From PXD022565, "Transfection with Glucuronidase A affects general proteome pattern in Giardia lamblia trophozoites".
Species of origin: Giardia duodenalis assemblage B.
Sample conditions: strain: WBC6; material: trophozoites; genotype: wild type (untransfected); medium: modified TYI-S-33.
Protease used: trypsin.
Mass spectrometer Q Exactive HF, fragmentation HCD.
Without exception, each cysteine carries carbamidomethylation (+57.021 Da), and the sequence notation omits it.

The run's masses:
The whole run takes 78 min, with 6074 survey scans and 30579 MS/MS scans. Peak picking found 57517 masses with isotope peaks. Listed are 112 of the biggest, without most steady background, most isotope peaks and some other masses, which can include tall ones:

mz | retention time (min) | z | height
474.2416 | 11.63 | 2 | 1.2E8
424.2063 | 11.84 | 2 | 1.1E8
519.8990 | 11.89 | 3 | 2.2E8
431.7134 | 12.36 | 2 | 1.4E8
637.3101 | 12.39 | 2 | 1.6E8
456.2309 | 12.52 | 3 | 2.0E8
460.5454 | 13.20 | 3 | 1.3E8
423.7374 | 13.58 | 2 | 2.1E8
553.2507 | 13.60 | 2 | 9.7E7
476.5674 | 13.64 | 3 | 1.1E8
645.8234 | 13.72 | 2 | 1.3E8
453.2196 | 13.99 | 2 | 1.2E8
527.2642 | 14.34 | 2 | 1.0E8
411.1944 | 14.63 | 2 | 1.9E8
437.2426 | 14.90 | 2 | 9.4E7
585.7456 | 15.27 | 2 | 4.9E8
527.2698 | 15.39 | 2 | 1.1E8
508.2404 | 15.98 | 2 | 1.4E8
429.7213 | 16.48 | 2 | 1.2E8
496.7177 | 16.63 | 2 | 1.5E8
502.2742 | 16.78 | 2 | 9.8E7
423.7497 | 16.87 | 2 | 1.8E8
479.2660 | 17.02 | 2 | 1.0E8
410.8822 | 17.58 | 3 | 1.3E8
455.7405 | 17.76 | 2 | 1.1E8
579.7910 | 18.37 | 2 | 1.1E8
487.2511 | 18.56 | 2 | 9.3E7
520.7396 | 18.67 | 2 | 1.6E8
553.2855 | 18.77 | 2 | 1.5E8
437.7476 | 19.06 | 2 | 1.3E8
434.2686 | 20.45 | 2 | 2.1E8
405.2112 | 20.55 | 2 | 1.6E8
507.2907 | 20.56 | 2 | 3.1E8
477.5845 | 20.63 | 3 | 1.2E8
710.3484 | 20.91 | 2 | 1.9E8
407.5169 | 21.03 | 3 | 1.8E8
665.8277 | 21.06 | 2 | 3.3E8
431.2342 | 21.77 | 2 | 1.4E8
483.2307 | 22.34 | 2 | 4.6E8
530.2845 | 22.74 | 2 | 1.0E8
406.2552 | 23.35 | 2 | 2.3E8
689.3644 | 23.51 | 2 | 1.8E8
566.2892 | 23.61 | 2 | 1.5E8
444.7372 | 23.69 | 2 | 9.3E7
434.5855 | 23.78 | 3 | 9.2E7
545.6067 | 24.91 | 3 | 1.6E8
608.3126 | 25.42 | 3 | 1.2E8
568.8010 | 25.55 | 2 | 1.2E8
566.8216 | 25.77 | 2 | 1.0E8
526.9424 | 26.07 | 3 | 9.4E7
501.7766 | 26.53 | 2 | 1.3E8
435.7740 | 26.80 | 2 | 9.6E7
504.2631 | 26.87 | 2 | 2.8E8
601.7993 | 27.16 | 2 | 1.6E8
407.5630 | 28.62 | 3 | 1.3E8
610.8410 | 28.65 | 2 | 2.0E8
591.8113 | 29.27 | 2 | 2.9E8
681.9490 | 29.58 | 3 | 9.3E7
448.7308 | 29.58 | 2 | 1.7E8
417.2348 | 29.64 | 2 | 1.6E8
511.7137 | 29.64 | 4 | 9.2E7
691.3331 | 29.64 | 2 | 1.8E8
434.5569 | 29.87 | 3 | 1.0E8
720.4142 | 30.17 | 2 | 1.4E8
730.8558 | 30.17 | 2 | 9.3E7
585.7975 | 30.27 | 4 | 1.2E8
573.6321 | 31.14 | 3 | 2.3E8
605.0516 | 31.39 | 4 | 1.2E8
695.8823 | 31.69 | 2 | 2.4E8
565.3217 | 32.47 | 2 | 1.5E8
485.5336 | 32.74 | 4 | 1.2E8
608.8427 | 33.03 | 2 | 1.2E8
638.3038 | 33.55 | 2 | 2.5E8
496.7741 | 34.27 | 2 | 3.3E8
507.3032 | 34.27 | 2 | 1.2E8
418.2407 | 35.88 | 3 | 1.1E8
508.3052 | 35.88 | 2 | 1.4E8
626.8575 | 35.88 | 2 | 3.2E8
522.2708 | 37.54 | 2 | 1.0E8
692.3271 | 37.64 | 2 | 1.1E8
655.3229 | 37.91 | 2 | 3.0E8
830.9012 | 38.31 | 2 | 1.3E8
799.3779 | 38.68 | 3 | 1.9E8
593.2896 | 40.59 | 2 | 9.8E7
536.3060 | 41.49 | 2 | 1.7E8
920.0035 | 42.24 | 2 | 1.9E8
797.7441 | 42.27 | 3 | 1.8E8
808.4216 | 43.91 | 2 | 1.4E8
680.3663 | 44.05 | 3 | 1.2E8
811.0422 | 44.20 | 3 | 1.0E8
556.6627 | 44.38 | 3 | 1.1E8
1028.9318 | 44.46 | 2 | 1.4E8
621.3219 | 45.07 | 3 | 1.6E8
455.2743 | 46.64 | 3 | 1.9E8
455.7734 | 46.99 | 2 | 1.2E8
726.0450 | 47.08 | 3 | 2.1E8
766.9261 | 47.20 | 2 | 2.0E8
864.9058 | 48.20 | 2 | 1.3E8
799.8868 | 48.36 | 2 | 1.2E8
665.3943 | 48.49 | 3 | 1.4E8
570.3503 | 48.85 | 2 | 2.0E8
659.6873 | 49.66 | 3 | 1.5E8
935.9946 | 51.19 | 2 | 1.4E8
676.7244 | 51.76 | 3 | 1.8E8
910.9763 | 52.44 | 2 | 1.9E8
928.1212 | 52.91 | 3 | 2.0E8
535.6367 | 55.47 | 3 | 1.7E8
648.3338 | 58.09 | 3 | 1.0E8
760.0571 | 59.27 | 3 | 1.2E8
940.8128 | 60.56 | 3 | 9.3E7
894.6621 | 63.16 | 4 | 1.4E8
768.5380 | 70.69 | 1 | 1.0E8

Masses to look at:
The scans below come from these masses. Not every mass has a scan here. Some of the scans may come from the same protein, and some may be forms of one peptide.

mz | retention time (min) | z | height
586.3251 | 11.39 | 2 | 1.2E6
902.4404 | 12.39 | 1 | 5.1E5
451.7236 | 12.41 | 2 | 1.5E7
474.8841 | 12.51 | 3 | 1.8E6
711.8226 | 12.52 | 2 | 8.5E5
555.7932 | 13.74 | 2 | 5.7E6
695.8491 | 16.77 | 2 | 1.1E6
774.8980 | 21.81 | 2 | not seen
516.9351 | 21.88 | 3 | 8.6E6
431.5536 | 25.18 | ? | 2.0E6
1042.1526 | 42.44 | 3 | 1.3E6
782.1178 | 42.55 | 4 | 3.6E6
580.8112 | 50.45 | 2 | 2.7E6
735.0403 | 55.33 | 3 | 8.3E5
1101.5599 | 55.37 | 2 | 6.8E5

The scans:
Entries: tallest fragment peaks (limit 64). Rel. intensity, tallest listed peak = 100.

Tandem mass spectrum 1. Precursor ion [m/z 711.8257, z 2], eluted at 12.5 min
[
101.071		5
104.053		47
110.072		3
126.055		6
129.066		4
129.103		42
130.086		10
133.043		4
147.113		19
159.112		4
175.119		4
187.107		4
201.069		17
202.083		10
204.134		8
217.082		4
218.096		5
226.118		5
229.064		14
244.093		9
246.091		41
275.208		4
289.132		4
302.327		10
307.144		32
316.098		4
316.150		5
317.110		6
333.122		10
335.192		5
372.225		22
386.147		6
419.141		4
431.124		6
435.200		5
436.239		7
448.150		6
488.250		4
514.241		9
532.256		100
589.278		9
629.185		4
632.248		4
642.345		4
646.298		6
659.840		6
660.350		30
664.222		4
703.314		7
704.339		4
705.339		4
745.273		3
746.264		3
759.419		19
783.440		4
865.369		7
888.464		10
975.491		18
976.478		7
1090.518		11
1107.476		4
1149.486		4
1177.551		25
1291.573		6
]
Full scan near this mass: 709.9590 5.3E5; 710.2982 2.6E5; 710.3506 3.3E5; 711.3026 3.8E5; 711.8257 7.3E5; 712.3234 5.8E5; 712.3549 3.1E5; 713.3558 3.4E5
Matches:
- MNSDSEVKPQCK	strong, 90%
Annotation: 532.256 y4, 104.053 immonium M, 129.103 y1-H2O, 246.091 b2, 307.144 y2, 660.350 y5, 1177.551 y10, 147.113 y1, 759.419 y6, 975.491 y8, 229.064 b2-NH3, 1090.518 y9, 130.086 y1-NH3, 202.083 int. NS, 888.464 y7, 333.122 b3, 514.241 y4-H2O, 589.278 y10(2+), 703.314 parent-NH3(2+), 448.150 b4, 431.124 b4-NH3, 386.147 int. PQC, 646.298 y11(2+), 317.110 int. NSD, 218.096 a2, 101.071 immonium Q, 316.150 int. SEV, 435.200 y3, 226.118 int. PQ, 289.132 y2-H2O, 419.141 int. SDSE, 664.222 b6, 133.043 immonium C(cam), 316.098 b3-NH3, 217.082 int. SE, 488.250 y8(2+), 746.264 b7-NH3

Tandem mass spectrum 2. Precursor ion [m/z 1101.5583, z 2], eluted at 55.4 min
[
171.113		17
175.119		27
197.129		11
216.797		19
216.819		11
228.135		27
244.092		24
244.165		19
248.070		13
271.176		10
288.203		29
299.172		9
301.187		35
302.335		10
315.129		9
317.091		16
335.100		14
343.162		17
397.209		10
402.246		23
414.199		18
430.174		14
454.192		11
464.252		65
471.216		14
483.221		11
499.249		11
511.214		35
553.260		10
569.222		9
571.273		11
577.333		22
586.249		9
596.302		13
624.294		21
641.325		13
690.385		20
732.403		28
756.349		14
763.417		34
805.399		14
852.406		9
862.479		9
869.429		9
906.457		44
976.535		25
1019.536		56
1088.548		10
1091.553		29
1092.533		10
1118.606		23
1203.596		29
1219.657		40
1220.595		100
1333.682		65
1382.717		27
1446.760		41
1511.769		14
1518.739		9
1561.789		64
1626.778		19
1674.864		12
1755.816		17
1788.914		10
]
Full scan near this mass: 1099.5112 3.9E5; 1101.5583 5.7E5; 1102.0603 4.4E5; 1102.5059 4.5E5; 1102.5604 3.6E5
Matches:
- AVGADNLDLIEDNVWIYGPK	very strong, 99%
Annotation: 1220.595 y10, 1333.682 y11, 464.252 y4, 1561.789 y13, 1446.760 y12, 511.214 b6-NH3, 301.187 y3, 763.417 y6, 1091.553 y9, 228.135 b3, 976.535 y8, 244.092 int. GAD, 577.333 y5, 624.294 b7-NH3, 244.165 y2, 414.199 b5, 343.162 int. DNL, 171.113 b2, 756.349 b8, 641.325 b7, 1674.864 y14, 271.176 a4, 1788.914 y15, 852.406 b9-NH3, 299.172 b4, 862.479 y7, 869.429 b9

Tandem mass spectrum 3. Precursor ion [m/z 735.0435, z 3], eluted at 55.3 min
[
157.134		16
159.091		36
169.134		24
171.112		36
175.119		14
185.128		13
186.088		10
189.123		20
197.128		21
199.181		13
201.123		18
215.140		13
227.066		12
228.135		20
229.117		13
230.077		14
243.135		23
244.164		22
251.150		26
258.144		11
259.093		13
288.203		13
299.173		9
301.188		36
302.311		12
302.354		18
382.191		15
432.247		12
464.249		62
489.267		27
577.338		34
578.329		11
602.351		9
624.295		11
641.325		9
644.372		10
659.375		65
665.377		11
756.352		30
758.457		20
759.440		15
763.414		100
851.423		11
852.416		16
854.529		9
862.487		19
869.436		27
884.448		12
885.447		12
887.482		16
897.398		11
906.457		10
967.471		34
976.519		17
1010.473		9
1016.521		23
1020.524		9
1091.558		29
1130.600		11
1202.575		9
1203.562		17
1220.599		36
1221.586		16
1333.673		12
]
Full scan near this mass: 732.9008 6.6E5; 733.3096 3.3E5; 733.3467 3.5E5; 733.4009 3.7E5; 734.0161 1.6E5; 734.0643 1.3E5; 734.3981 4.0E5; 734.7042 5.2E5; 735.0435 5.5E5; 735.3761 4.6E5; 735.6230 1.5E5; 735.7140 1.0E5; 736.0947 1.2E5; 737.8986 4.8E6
Matches:
- AVGADNLDLIEDNVWIYGPK isolated at M+1	very strong, 99%
Annotation: 763.414 y6, 464.249 y4, 171.112 b2, 159.091 immonium W, 301.188 y3, 1220.599 y10, 577.338 y5, 756.352 b8, 1091.558 y9, 869.436 b9, 1016.521 y18(2+), 243.135 int. IE, 244.164 y2, 228.135 b3, 862.487 y7, 201.123 int. LD-CO, 1203.562 y10-NH3, 976.519 y8, 852.416 b9-NH3, 230.077 int. DN, 229.117 int. LD, 215.140 int. IE-CO, 1333.673 y11, 851.423 b9-H2O, 624.295 b7-NH3, 299.173 b4, 1202.575 y10-H2O, 641.325 b7

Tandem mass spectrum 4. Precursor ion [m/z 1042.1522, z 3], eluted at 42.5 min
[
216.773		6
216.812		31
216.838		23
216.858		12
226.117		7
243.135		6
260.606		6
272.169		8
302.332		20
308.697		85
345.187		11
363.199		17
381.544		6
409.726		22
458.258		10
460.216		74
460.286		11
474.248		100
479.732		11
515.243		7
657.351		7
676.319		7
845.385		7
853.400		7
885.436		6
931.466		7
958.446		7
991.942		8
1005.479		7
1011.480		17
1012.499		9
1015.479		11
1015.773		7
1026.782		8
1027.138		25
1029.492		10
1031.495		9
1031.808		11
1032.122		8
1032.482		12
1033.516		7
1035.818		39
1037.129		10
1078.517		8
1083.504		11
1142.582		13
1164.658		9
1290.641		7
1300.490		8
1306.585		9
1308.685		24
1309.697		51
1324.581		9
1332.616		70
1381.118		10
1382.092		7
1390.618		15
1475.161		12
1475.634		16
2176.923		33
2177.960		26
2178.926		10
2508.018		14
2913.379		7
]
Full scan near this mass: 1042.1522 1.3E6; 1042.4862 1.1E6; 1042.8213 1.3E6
Matches:
- STRDPSSNIALFTCSYGGFDESDRATLR isolated at M+1	strong, 90%
Annotation: 474.248 y8(2+), 308.697 y5(2+), 460.216 b4, 1332.616 y24(2+), 1035.818 parent-H2O(3+), 2176.923 b20, 409.726 y7(2+), 1011.480 b10-H2O, 2508.018 b23, 1142.582 b11, 1475.161 b27(2+), 479.732 b9(2+), 1083.504 y19(2+), 345.187 b3, 460.286 y4, 1029.492 b10, 1381.118 y25-H2O(2+), 1306.585 y12-NH3, 515.243 b10(2+), 958.446 b9, 845.385 b8

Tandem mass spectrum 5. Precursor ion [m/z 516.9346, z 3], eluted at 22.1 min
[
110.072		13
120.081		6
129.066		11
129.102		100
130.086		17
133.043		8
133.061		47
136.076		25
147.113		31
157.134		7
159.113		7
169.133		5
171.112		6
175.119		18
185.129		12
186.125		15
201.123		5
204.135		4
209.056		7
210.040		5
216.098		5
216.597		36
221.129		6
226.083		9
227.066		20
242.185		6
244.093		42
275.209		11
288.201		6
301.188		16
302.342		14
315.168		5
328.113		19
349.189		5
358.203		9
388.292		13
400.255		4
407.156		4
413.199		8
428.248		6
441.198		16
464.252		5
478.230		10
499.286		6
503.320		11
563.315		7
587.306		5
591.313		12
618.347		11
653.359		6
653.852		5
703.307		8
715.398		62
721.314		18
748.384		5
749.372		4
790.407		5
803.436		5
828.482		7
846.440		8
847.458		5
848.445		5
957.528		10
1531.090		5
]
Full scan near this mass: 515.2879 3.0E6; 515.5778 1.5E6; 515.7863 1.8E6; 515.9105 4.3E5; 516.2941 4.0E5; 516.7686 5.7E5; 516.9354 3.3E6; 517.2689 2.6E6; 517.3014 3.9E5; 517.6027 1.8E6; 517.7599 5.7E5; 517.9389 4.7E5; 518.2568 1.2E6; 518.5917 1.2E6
Matches:
- DQYGKELPDDIKK	very strong, 99%
Annotation: 129.102 y1-H2O, 715.398 y6, 244.093 b2, 147.113 y1, 136.076 immonium Y, 227.066 b2-NH3, 328.113 int. PDD, 721.314 b6, 130.086 y1-NH3, 441.198 int. LPDD, 388.292 y3, 275.209 y2, 618.347 y5, 503.320 y4, 478.230 int. YGKE, 957.528 y8, 358.203 y6(2+), 226.083 b2-H2O, 703.307 b6-H2O, 828.482 y7, 563.315 y10-NH3(2+), 428.248 int. GKEL, 653.359 y11(2+), 315.168 int. GKE, 216.098 a2, 349.189 int. YGK, 407.156 b3

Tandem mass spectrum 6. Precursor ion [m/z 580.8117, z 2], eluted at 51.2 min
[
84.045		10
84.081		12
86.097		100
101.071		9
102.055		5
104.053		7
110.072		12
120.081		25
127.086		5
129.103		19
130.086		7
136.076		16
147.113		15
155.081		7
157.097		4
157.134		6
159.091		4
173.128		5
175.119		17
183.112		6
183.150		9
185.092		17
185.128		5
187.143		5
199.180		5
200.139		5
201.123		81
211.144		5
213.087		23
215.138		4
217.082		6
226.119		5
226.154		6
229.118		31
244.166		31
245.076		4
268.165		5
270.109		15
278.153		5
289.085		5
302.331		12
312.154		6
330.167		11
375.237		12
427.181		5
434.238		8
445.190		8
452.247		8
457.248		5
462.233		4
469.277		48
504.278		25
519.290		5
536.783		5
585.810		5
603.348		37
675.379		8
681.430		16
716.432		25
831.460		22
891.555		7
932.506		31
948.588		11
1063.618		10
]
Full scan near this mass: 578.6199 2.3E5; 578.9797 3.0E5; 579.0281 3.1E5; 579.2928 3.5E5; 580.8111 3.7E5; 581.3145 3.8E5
Matches:
- DLTDLVESLR	very strong, 99%
Annotation: 86.097 immonium L/I, 201.123 a2, 603.348 y5, 229.118 b2, 932.506 y8, 504.278 y4, 716.432 y6, 831.460 y7, 175.119 y1, 375.237 y3, 330.167 b3, 84.045 immonium E-H2O, 445.190 b4, 217.082 int. TD, 312.154 b3-H2O, 187.143 int. LT-CO, 102.055 immonium E, 427.181 b4-H2O, 215.138 int. LT

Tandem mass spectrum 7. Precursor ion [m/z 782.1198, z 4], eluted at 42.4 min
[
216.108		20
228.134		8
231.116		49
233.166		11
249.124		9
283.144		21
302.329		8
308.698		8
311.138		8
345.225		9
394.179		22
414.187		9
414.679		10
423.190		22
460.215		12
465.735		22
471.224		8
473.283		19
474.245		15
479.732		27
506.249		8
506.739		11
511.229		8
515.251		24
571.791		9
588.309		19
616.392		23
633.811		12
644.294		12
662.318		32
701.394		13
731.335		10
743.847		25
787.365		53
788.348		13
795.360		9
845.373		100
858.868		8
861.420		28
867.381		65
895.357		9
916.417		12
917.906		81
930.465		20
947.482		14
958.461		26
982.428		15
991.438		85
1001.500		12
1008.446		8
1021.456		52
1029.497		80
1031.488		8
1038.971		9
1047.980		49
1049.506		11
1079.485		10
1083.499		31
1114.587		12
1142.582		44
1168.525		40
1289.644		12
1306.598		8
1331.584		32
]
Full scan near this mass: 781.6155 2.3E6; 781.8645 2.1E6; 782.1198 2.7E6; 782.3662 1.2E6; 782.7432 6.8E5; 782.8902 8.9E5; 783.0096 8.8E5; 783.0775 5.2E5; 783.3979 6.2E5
Matches:
- STRDPSSNIALFTCSYGGFDESDRATLR isolated at M+2	very strong, 99%
Annotation: 845.373 b8, 991.438 y17(2+), 917.906 y16(2+), 1029.497 b10, 867.381 y15(2+), 787.365 y14(2+), 1047.980 y18(2+), 1142.582 b11, 662.318 y12(2+), 1083.499 y19(2+), 479.732 b9(2+), 958.461 b9, 743.847 y13(2+), 515.251 b10(2+), 616.392 y5, 423.190 b8(2+), 465.735 y8-NH3(2+), 930.465 y8-NH3, 474.245 y8(2+), 982.428 y17-H2O(2+), 947.482 y8, 1114.587 a11, 1001.500 a10, 633.811 y11(2+), 460.215 b4, 1289.644 b12, 644.294 b6, 506.739 b10-NH3(2+), 731.335 b7, 414.679 b8-NH3(2+), 1038.971 y18-H2O(2+), 571.791 b11(2+), 414.187 b8-H2O(2+), 249.124 int. FT, 506.249 b10-H2O(2+), 228.134 int. NI, 471.224 b9-NH3(2+), 858.868 y15-NH3(2+), 308.698 y5(2+), 1306.598 y12-NH3

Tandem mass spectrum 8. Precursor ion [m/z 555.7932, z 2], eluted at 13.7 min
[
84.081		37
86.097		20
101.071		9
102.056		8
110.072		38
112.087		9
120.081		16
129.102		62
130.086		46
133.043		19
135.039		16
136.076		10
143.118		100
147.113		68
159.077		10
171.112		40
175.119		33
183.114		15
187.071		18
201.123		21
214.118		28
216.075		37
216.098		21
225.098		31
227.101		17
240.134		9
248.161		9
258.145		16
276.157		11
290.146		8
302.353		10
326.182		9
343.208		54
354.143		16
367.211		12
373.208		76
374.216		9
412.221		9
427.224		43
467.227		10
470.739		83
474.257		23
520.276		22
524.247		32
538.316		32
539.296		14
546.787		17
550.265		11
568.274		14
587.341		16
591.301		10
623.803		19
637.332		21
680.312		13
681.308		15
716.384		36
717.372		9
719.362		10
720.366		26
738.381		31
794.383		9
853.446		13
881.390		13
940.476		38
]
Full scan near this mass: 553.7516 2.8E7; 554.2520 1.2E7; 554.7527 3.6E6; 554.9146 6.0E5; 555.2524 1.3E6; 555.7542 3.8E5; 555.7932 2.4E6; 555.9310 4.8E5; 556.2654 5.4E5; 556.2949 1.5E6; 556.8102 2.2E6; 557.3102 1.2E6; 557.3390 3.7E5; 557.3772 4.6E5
Matches:
- AVSHEITPEK	very strong, 99%
Annotation: 143.118 a2, 470.739 y8(2+), 373.208 y3, 147.113 y1, 129.102 y1-H2O, 130.086 y1-NH3, 427.224 y7(2+), 171.112 b2, 940.476 y8, 110.072 immonium H, 84.081 immonium K-NH3, 716.384 y6, 524.247 b5, 225.098 int. SH, 738.381 b7, 720.366 b7-H2O, 474.257 y4, 520.276 y9(2+), 637.332 b6, 86.097 immonium L/I, 546.787 parent-H2O(2+), 227.101 int. PE, 258.145 b3, 587.341 y5, 354.143 int. SHE, 853.446 y7, 276.157 y2, 467.227 int. SHEI, 240.134 b3-H2O, 102.056 immonium E

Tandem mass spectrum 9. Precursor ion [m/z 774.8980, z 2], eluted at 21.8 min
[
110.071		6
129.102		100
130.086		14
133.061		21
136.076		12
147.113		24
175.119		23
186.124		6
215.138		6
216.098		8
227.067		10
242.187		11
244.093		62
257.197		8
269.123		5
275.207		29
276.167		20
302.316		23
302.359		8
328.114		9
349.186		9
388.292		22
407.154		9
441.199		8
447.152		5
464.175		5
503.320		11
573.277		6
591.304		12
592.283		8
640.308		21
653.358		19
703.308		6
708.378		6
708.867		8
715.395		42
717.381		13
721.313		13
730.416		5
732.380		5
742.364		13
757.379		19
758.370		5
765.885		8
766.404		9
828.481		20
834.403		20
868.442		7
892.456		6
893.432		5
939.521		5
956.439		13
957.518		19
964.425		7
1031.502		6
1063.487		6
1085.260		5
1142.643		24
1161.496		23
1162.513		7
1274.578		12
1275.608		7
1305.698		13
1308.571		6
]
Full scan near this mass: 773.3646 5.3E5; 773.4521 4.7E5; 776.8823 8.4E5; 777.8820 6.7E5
Same neutral mass as scan 5, at another charge and at about the same time. The peaks in common include scan 5's y1, y2, y3, y4, y6, y7, y8 and y11(2+).
Matches:
- DQYGKELPDDIKK	very strong, 99%
Annotation: 129.102 y1-H2O, 244.093 b2, 715.395 y6, 275.207 y2, 1142.643 y10, 147.113 y1, 1161.496 b10, 388.292 y3, 828.481 y7, 834.403 b7, 957.518 y8, 653.358 y11(2+), 130.086 y1-NH3, 717.381 y12(2+), 1305.698 y11, 721.313 b6, 1274.578 b11, 136.076 immonium Y, 242.187 int. IK, 503.320 y4, 227.067 b2-NH3, 407.154 b3, 328.114 int. PDD, 349.186 int. YGK, 592.283 b5, 708.867 y12-NH3(2+), 765.885 parent-H2O(2+), 257.197 y2-H2O, 216.098 a2, 441.199 int. LPDD, 703.308 b6-H2O, 186.124 int. GK, 708.378 y12-H2O(2+), 939.521 y8-H2O, 464.175 b4, 447.152 b4-NH3

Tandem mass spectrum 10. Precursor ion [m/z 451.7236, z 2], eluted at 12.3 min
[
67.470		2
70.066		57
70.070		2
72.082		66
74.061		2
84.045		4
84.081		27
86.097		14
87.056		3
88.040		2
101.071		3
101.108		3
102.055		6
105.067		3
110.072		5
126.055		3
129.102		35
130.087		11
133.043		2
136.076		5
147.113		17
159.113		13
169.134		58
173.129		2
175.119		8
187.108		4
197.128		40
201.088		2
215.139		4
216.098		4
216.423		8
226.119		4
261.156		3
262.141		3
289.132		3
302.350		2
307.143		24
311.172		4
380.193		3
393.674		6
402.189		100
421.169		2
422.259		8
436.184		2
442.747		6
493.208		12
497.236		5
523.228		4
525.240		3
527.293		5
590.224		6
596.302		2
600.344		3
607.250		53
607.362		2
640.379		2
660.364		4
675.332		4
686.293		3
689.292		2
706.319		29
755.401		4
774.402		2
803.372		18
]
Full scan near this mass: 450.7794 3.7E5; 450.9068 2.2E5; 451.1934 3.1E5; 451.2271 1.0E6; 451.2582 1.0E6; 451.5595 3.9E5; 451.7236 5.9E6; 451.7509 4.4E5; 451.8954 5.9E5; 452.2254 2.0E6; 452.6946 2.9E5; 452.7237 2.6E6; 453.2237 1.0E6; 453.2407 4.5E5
Matches:
- VPVNGECK	very strong, 99%
From: High cysteine membrane protein Group 1/ Variant-specific surface protein (QR46_0455, A0A132NZG7)
Annotation: 402.189 y7(2+), 72.082 immonium V, 169.134 a2, 70.066 immonium P, 607.250 y5, 197.128 b2, 129.102 y1-H2O, 706.319 y6, 84.081 immonium K-NH3, 307.143 y2, 803.372 y7, 147.113 y1, 493.208 y4, 130.087 y1-NH3, 393.674 y7-NH3(2+), 590.224 y5-NH3, 102.055 immonium E, 497.236 int. PVNGE, 84.045 immonium E-H2O, 311.172 int. PVN, 87.056 immonium N, 289.132 y2-H2O, 101.108 immonium K, 689.292 y6-NH3, 436.184 y3, 133.043 immonium C(cam), 596.302 b6

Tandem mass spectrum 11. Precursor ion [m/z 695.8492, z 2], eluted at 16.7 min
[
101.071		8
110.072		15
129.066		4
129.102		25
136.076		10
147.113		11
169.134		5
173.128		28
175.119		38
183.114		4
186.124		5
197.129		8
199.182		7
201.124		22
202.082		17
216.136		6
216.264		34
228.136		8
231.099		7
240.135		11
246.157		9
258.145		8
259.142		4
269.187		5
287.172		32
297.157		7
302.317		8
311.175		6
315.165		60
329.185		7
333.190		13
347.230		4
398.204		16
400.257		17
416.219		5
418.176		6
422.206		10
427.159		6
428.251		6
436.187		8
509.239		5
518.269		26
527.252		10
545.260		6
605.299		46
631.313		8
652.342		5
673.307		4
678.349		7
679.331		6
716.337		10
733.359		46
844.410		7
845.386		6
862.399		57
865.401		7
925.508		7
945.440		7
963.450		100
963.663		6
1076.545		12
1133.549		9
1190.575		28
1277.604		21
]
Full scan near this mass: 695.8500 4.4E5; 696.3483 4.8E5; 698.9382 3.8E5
Matches:
- ISGGLTEQSGQSAR	very strong, 99%
Annotation: 963.450 y9, 315.165 b4, 862.399 y8, 733.359 y7, 605.299 y6, 175.119 y1, 287.172 a4, 1190.575 y12, 173.128 a2, 518.269 y5, 201.124 b2, 1277.604 y13, 400.257 a5, 202.082 int. SGG, 333.190 y3, 240.135 b3-H2O, 716.337 y7-NH3, 246.157 y2, 1133.549 y11, 101.071 immonium Q, 228.136 int. GGL, 258.145 b3, 231.099 int. TE, 297.157 b4-H2O, 329.185 int. GGLT, 945.440 y9-H2O, 428.251 b5, 183.114 b2-H2O

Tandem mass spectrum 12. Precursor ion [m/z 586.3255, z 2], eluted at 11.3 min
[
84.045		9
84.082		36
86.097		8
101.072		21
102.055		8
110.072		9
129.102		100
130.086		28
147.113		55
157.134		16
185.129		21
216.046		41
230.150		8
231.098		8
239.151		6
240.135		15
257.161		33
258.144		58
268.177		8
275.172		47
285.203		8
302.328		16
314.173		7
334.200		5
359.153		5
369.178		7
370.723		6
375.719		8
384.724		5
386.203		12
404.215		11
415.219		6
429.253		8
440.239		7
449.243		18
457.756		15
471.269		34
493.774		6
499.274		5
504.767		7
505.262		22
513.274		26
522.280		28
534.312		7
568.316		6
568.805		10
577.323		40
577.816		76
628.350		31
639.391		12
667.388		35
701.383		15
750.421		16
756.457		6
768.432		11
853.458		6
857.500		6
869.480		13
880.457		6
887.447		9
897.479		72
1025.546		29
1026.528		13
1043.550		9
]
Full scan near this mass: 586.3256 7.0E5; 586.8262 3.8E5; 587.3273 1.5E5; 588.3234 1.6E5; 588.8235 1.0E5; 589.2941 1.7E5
Matches:
- KRGEPVTEQK	very strong, 99%
Annotation: 129.102 y1-H2O, 577.816 parent-NH3(2+), 897.479 b8, 258.144 y2-NH3, 147.113 y1, 275.172 y2, 577.323 parent-H2O(2+), 84.082 immonium K-NH3, 667.388 b6, 471.269 b4, 257.161 y2-H2O, 1025.546 b9, 522.280 y9(2+), 130.086 y1-NH3, 513.274 b9(2+), 505.262 y4, 101.072 immonium Q, 449.243 b8(2+), 750.421 b7-H2O, 701.383 y6, 1026.528 y9-NH3, 869.480 a8, 386.203 y3-H2O, 639.391 a6, 768.432 b7, 404.215 y3, 887.447 y8, 84.045 immonium E-H2O, 1043.550 y9, 231.098 int. TE, 102.055 immonium E, 268.177 b2-NH3, 285.203 b2, 375.719 b7-H2O(2+), 440.239 b8-H2O(2+), 568.316 b5, 880.457 b8-NH3, 384.724 b7(2+), 334.200 b6(2+)

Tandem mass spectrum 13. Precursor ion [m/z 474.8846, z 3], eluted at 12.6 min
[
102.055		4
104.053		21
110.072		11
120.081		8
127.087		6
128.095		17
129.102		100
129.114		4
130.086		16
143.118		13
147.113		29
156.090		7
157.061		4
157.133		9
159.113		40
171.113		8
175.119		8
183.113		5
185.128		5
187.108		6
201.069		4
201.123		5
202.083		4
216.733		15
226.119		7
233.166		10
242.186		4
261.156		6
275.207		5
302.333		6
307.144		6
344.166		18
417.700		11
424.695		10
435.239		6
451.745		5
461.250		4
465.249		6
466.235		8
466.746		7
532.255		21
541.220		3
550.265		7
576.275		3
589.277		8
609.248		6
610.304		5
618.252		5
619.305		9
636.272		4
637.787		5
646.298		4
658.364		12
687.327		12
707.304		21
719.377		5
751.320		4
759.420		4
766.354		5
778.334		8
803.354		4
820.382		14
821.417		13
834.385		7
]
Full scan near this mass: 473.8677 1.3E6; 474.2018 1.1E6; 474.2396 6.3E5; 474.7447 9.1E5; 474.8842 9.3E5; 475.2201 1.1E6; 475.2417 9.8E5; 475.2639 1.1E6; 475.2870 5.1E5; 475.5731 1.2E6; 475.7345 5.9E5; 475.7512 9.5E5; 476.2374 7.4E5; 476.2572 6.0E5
Same neutral mass as scan 1, in a different charge state and at about the same time. Recurring here: that scan's y1, y2, y4, y6, y10(2+) and y11(2+).
Matches:
- MNSDSEVKPQCK	very strong, 99%
Annotation: 129.102 y1-H2O, 147.113 y1, 532.255 y4, 104.053 immonium M, 130.086 y1-NH3, 589.277 y10(2+), 307.144 y2, 637.787 y11-NH3(2+), 102.055 immonium E, 759.420 y6, 646.298 y11(2+)

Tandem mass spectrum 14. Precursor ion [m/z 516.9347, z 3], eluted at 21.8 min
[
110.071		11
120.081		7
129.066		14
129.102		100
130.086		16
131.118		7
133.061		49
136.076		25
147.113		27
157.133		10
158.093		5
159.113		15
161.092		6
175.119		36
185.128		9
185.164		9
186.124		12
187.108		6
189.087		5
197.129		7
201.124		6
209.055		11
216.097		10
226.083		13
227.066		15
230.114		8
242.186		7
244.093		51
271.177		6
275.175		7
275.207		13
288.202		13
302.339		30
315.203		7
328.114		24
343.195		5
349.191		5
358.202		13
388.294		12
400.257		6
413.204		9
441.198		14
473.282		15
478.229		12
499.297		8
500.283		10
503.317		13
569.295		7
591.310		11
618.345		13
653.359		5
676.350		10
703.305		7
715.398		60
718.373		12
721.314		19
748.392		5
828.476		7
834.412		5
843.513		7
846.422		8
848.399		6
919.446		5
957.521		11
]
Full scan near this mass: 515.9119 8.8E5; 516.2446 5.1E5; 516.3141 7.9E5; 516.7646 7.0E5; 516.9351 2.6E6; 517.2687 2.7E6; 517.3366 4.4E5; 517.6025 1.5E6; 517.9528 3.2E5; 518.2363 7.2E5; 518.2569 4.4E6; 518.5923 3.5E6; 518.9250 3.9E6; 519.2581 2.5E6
The same precursor as scan 5 and at about the same time. Recurring here: scan 5's y3, y4, y5, y6, y6(2+), y7, y8 and y11(2+).
Matches:
- DQYGKELPDDIKK	very strong, 99%
Annotation: 129.102 y1-H2O, 715.398 y6, 244.093 b2, 147.113 y1, 136.076 immonium Y, 328.114 int. PDD, 721.314 b6, 130.086 y1-NH3, 227.066 b2-NH3, 441.198 int. LPDD, 618.345 y5, 226.083 b2-H2O, 503.317 y4, 275.207 y2, 358.202 y6(2+), 478.229 int. YGKE, 388.294 y3, 957.521 y8, 216.097 a2, 828.476 y7, 703.305 b6-H2O, 569.295 int. PDDIK, 653.359 y11(2+)

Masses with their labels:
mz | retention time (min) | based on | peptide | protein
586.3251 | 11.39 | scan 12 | KRGEPVTEQK | -
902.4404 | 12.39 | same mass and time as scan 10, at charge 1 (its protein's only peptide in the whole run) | VPVNGECK | High cysteine membrane protein Group 1/ Variant-specific surface protein (A0A132NZG7) (rests on one peptide)
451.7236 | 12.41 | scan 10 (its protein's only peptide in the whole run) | VPVNGECK | High cysteine membrane protein Group 1/ Variant-specific surface protein (A0A132NZG7) (rests on one peptide)
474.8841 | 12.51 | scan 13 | MNSDSEVKPQCK | -
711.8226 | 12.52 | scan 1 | MNSDSEVKPQCK | -
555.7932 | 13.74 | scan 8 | AVSHEITPEK | -
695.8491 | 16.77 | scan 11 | ISGGLTEQSGQSAR | -
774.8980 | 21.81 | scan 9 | DQYGKELPDDIKK | -
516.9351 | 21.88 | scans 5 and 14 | DQYGKELPDDIKK | -
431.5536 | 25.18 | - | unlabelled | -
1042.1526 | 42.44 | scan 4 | STRDPSSNIALFTCSYGGFDESDRATLR isolated at M+1 | -
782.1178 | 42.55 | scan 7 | STRDPSSNIALFTCSYGGFDESDRATLR isolated at M+2 | -
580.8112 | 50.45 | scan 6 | DLTDLVESLR | -
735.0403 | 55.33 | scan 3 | AVGADNLDLIEDNVWIYGPK isolated at M+1 | -
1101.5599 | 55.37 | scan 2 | AVGADNLDLIEDNVWIYGPK | -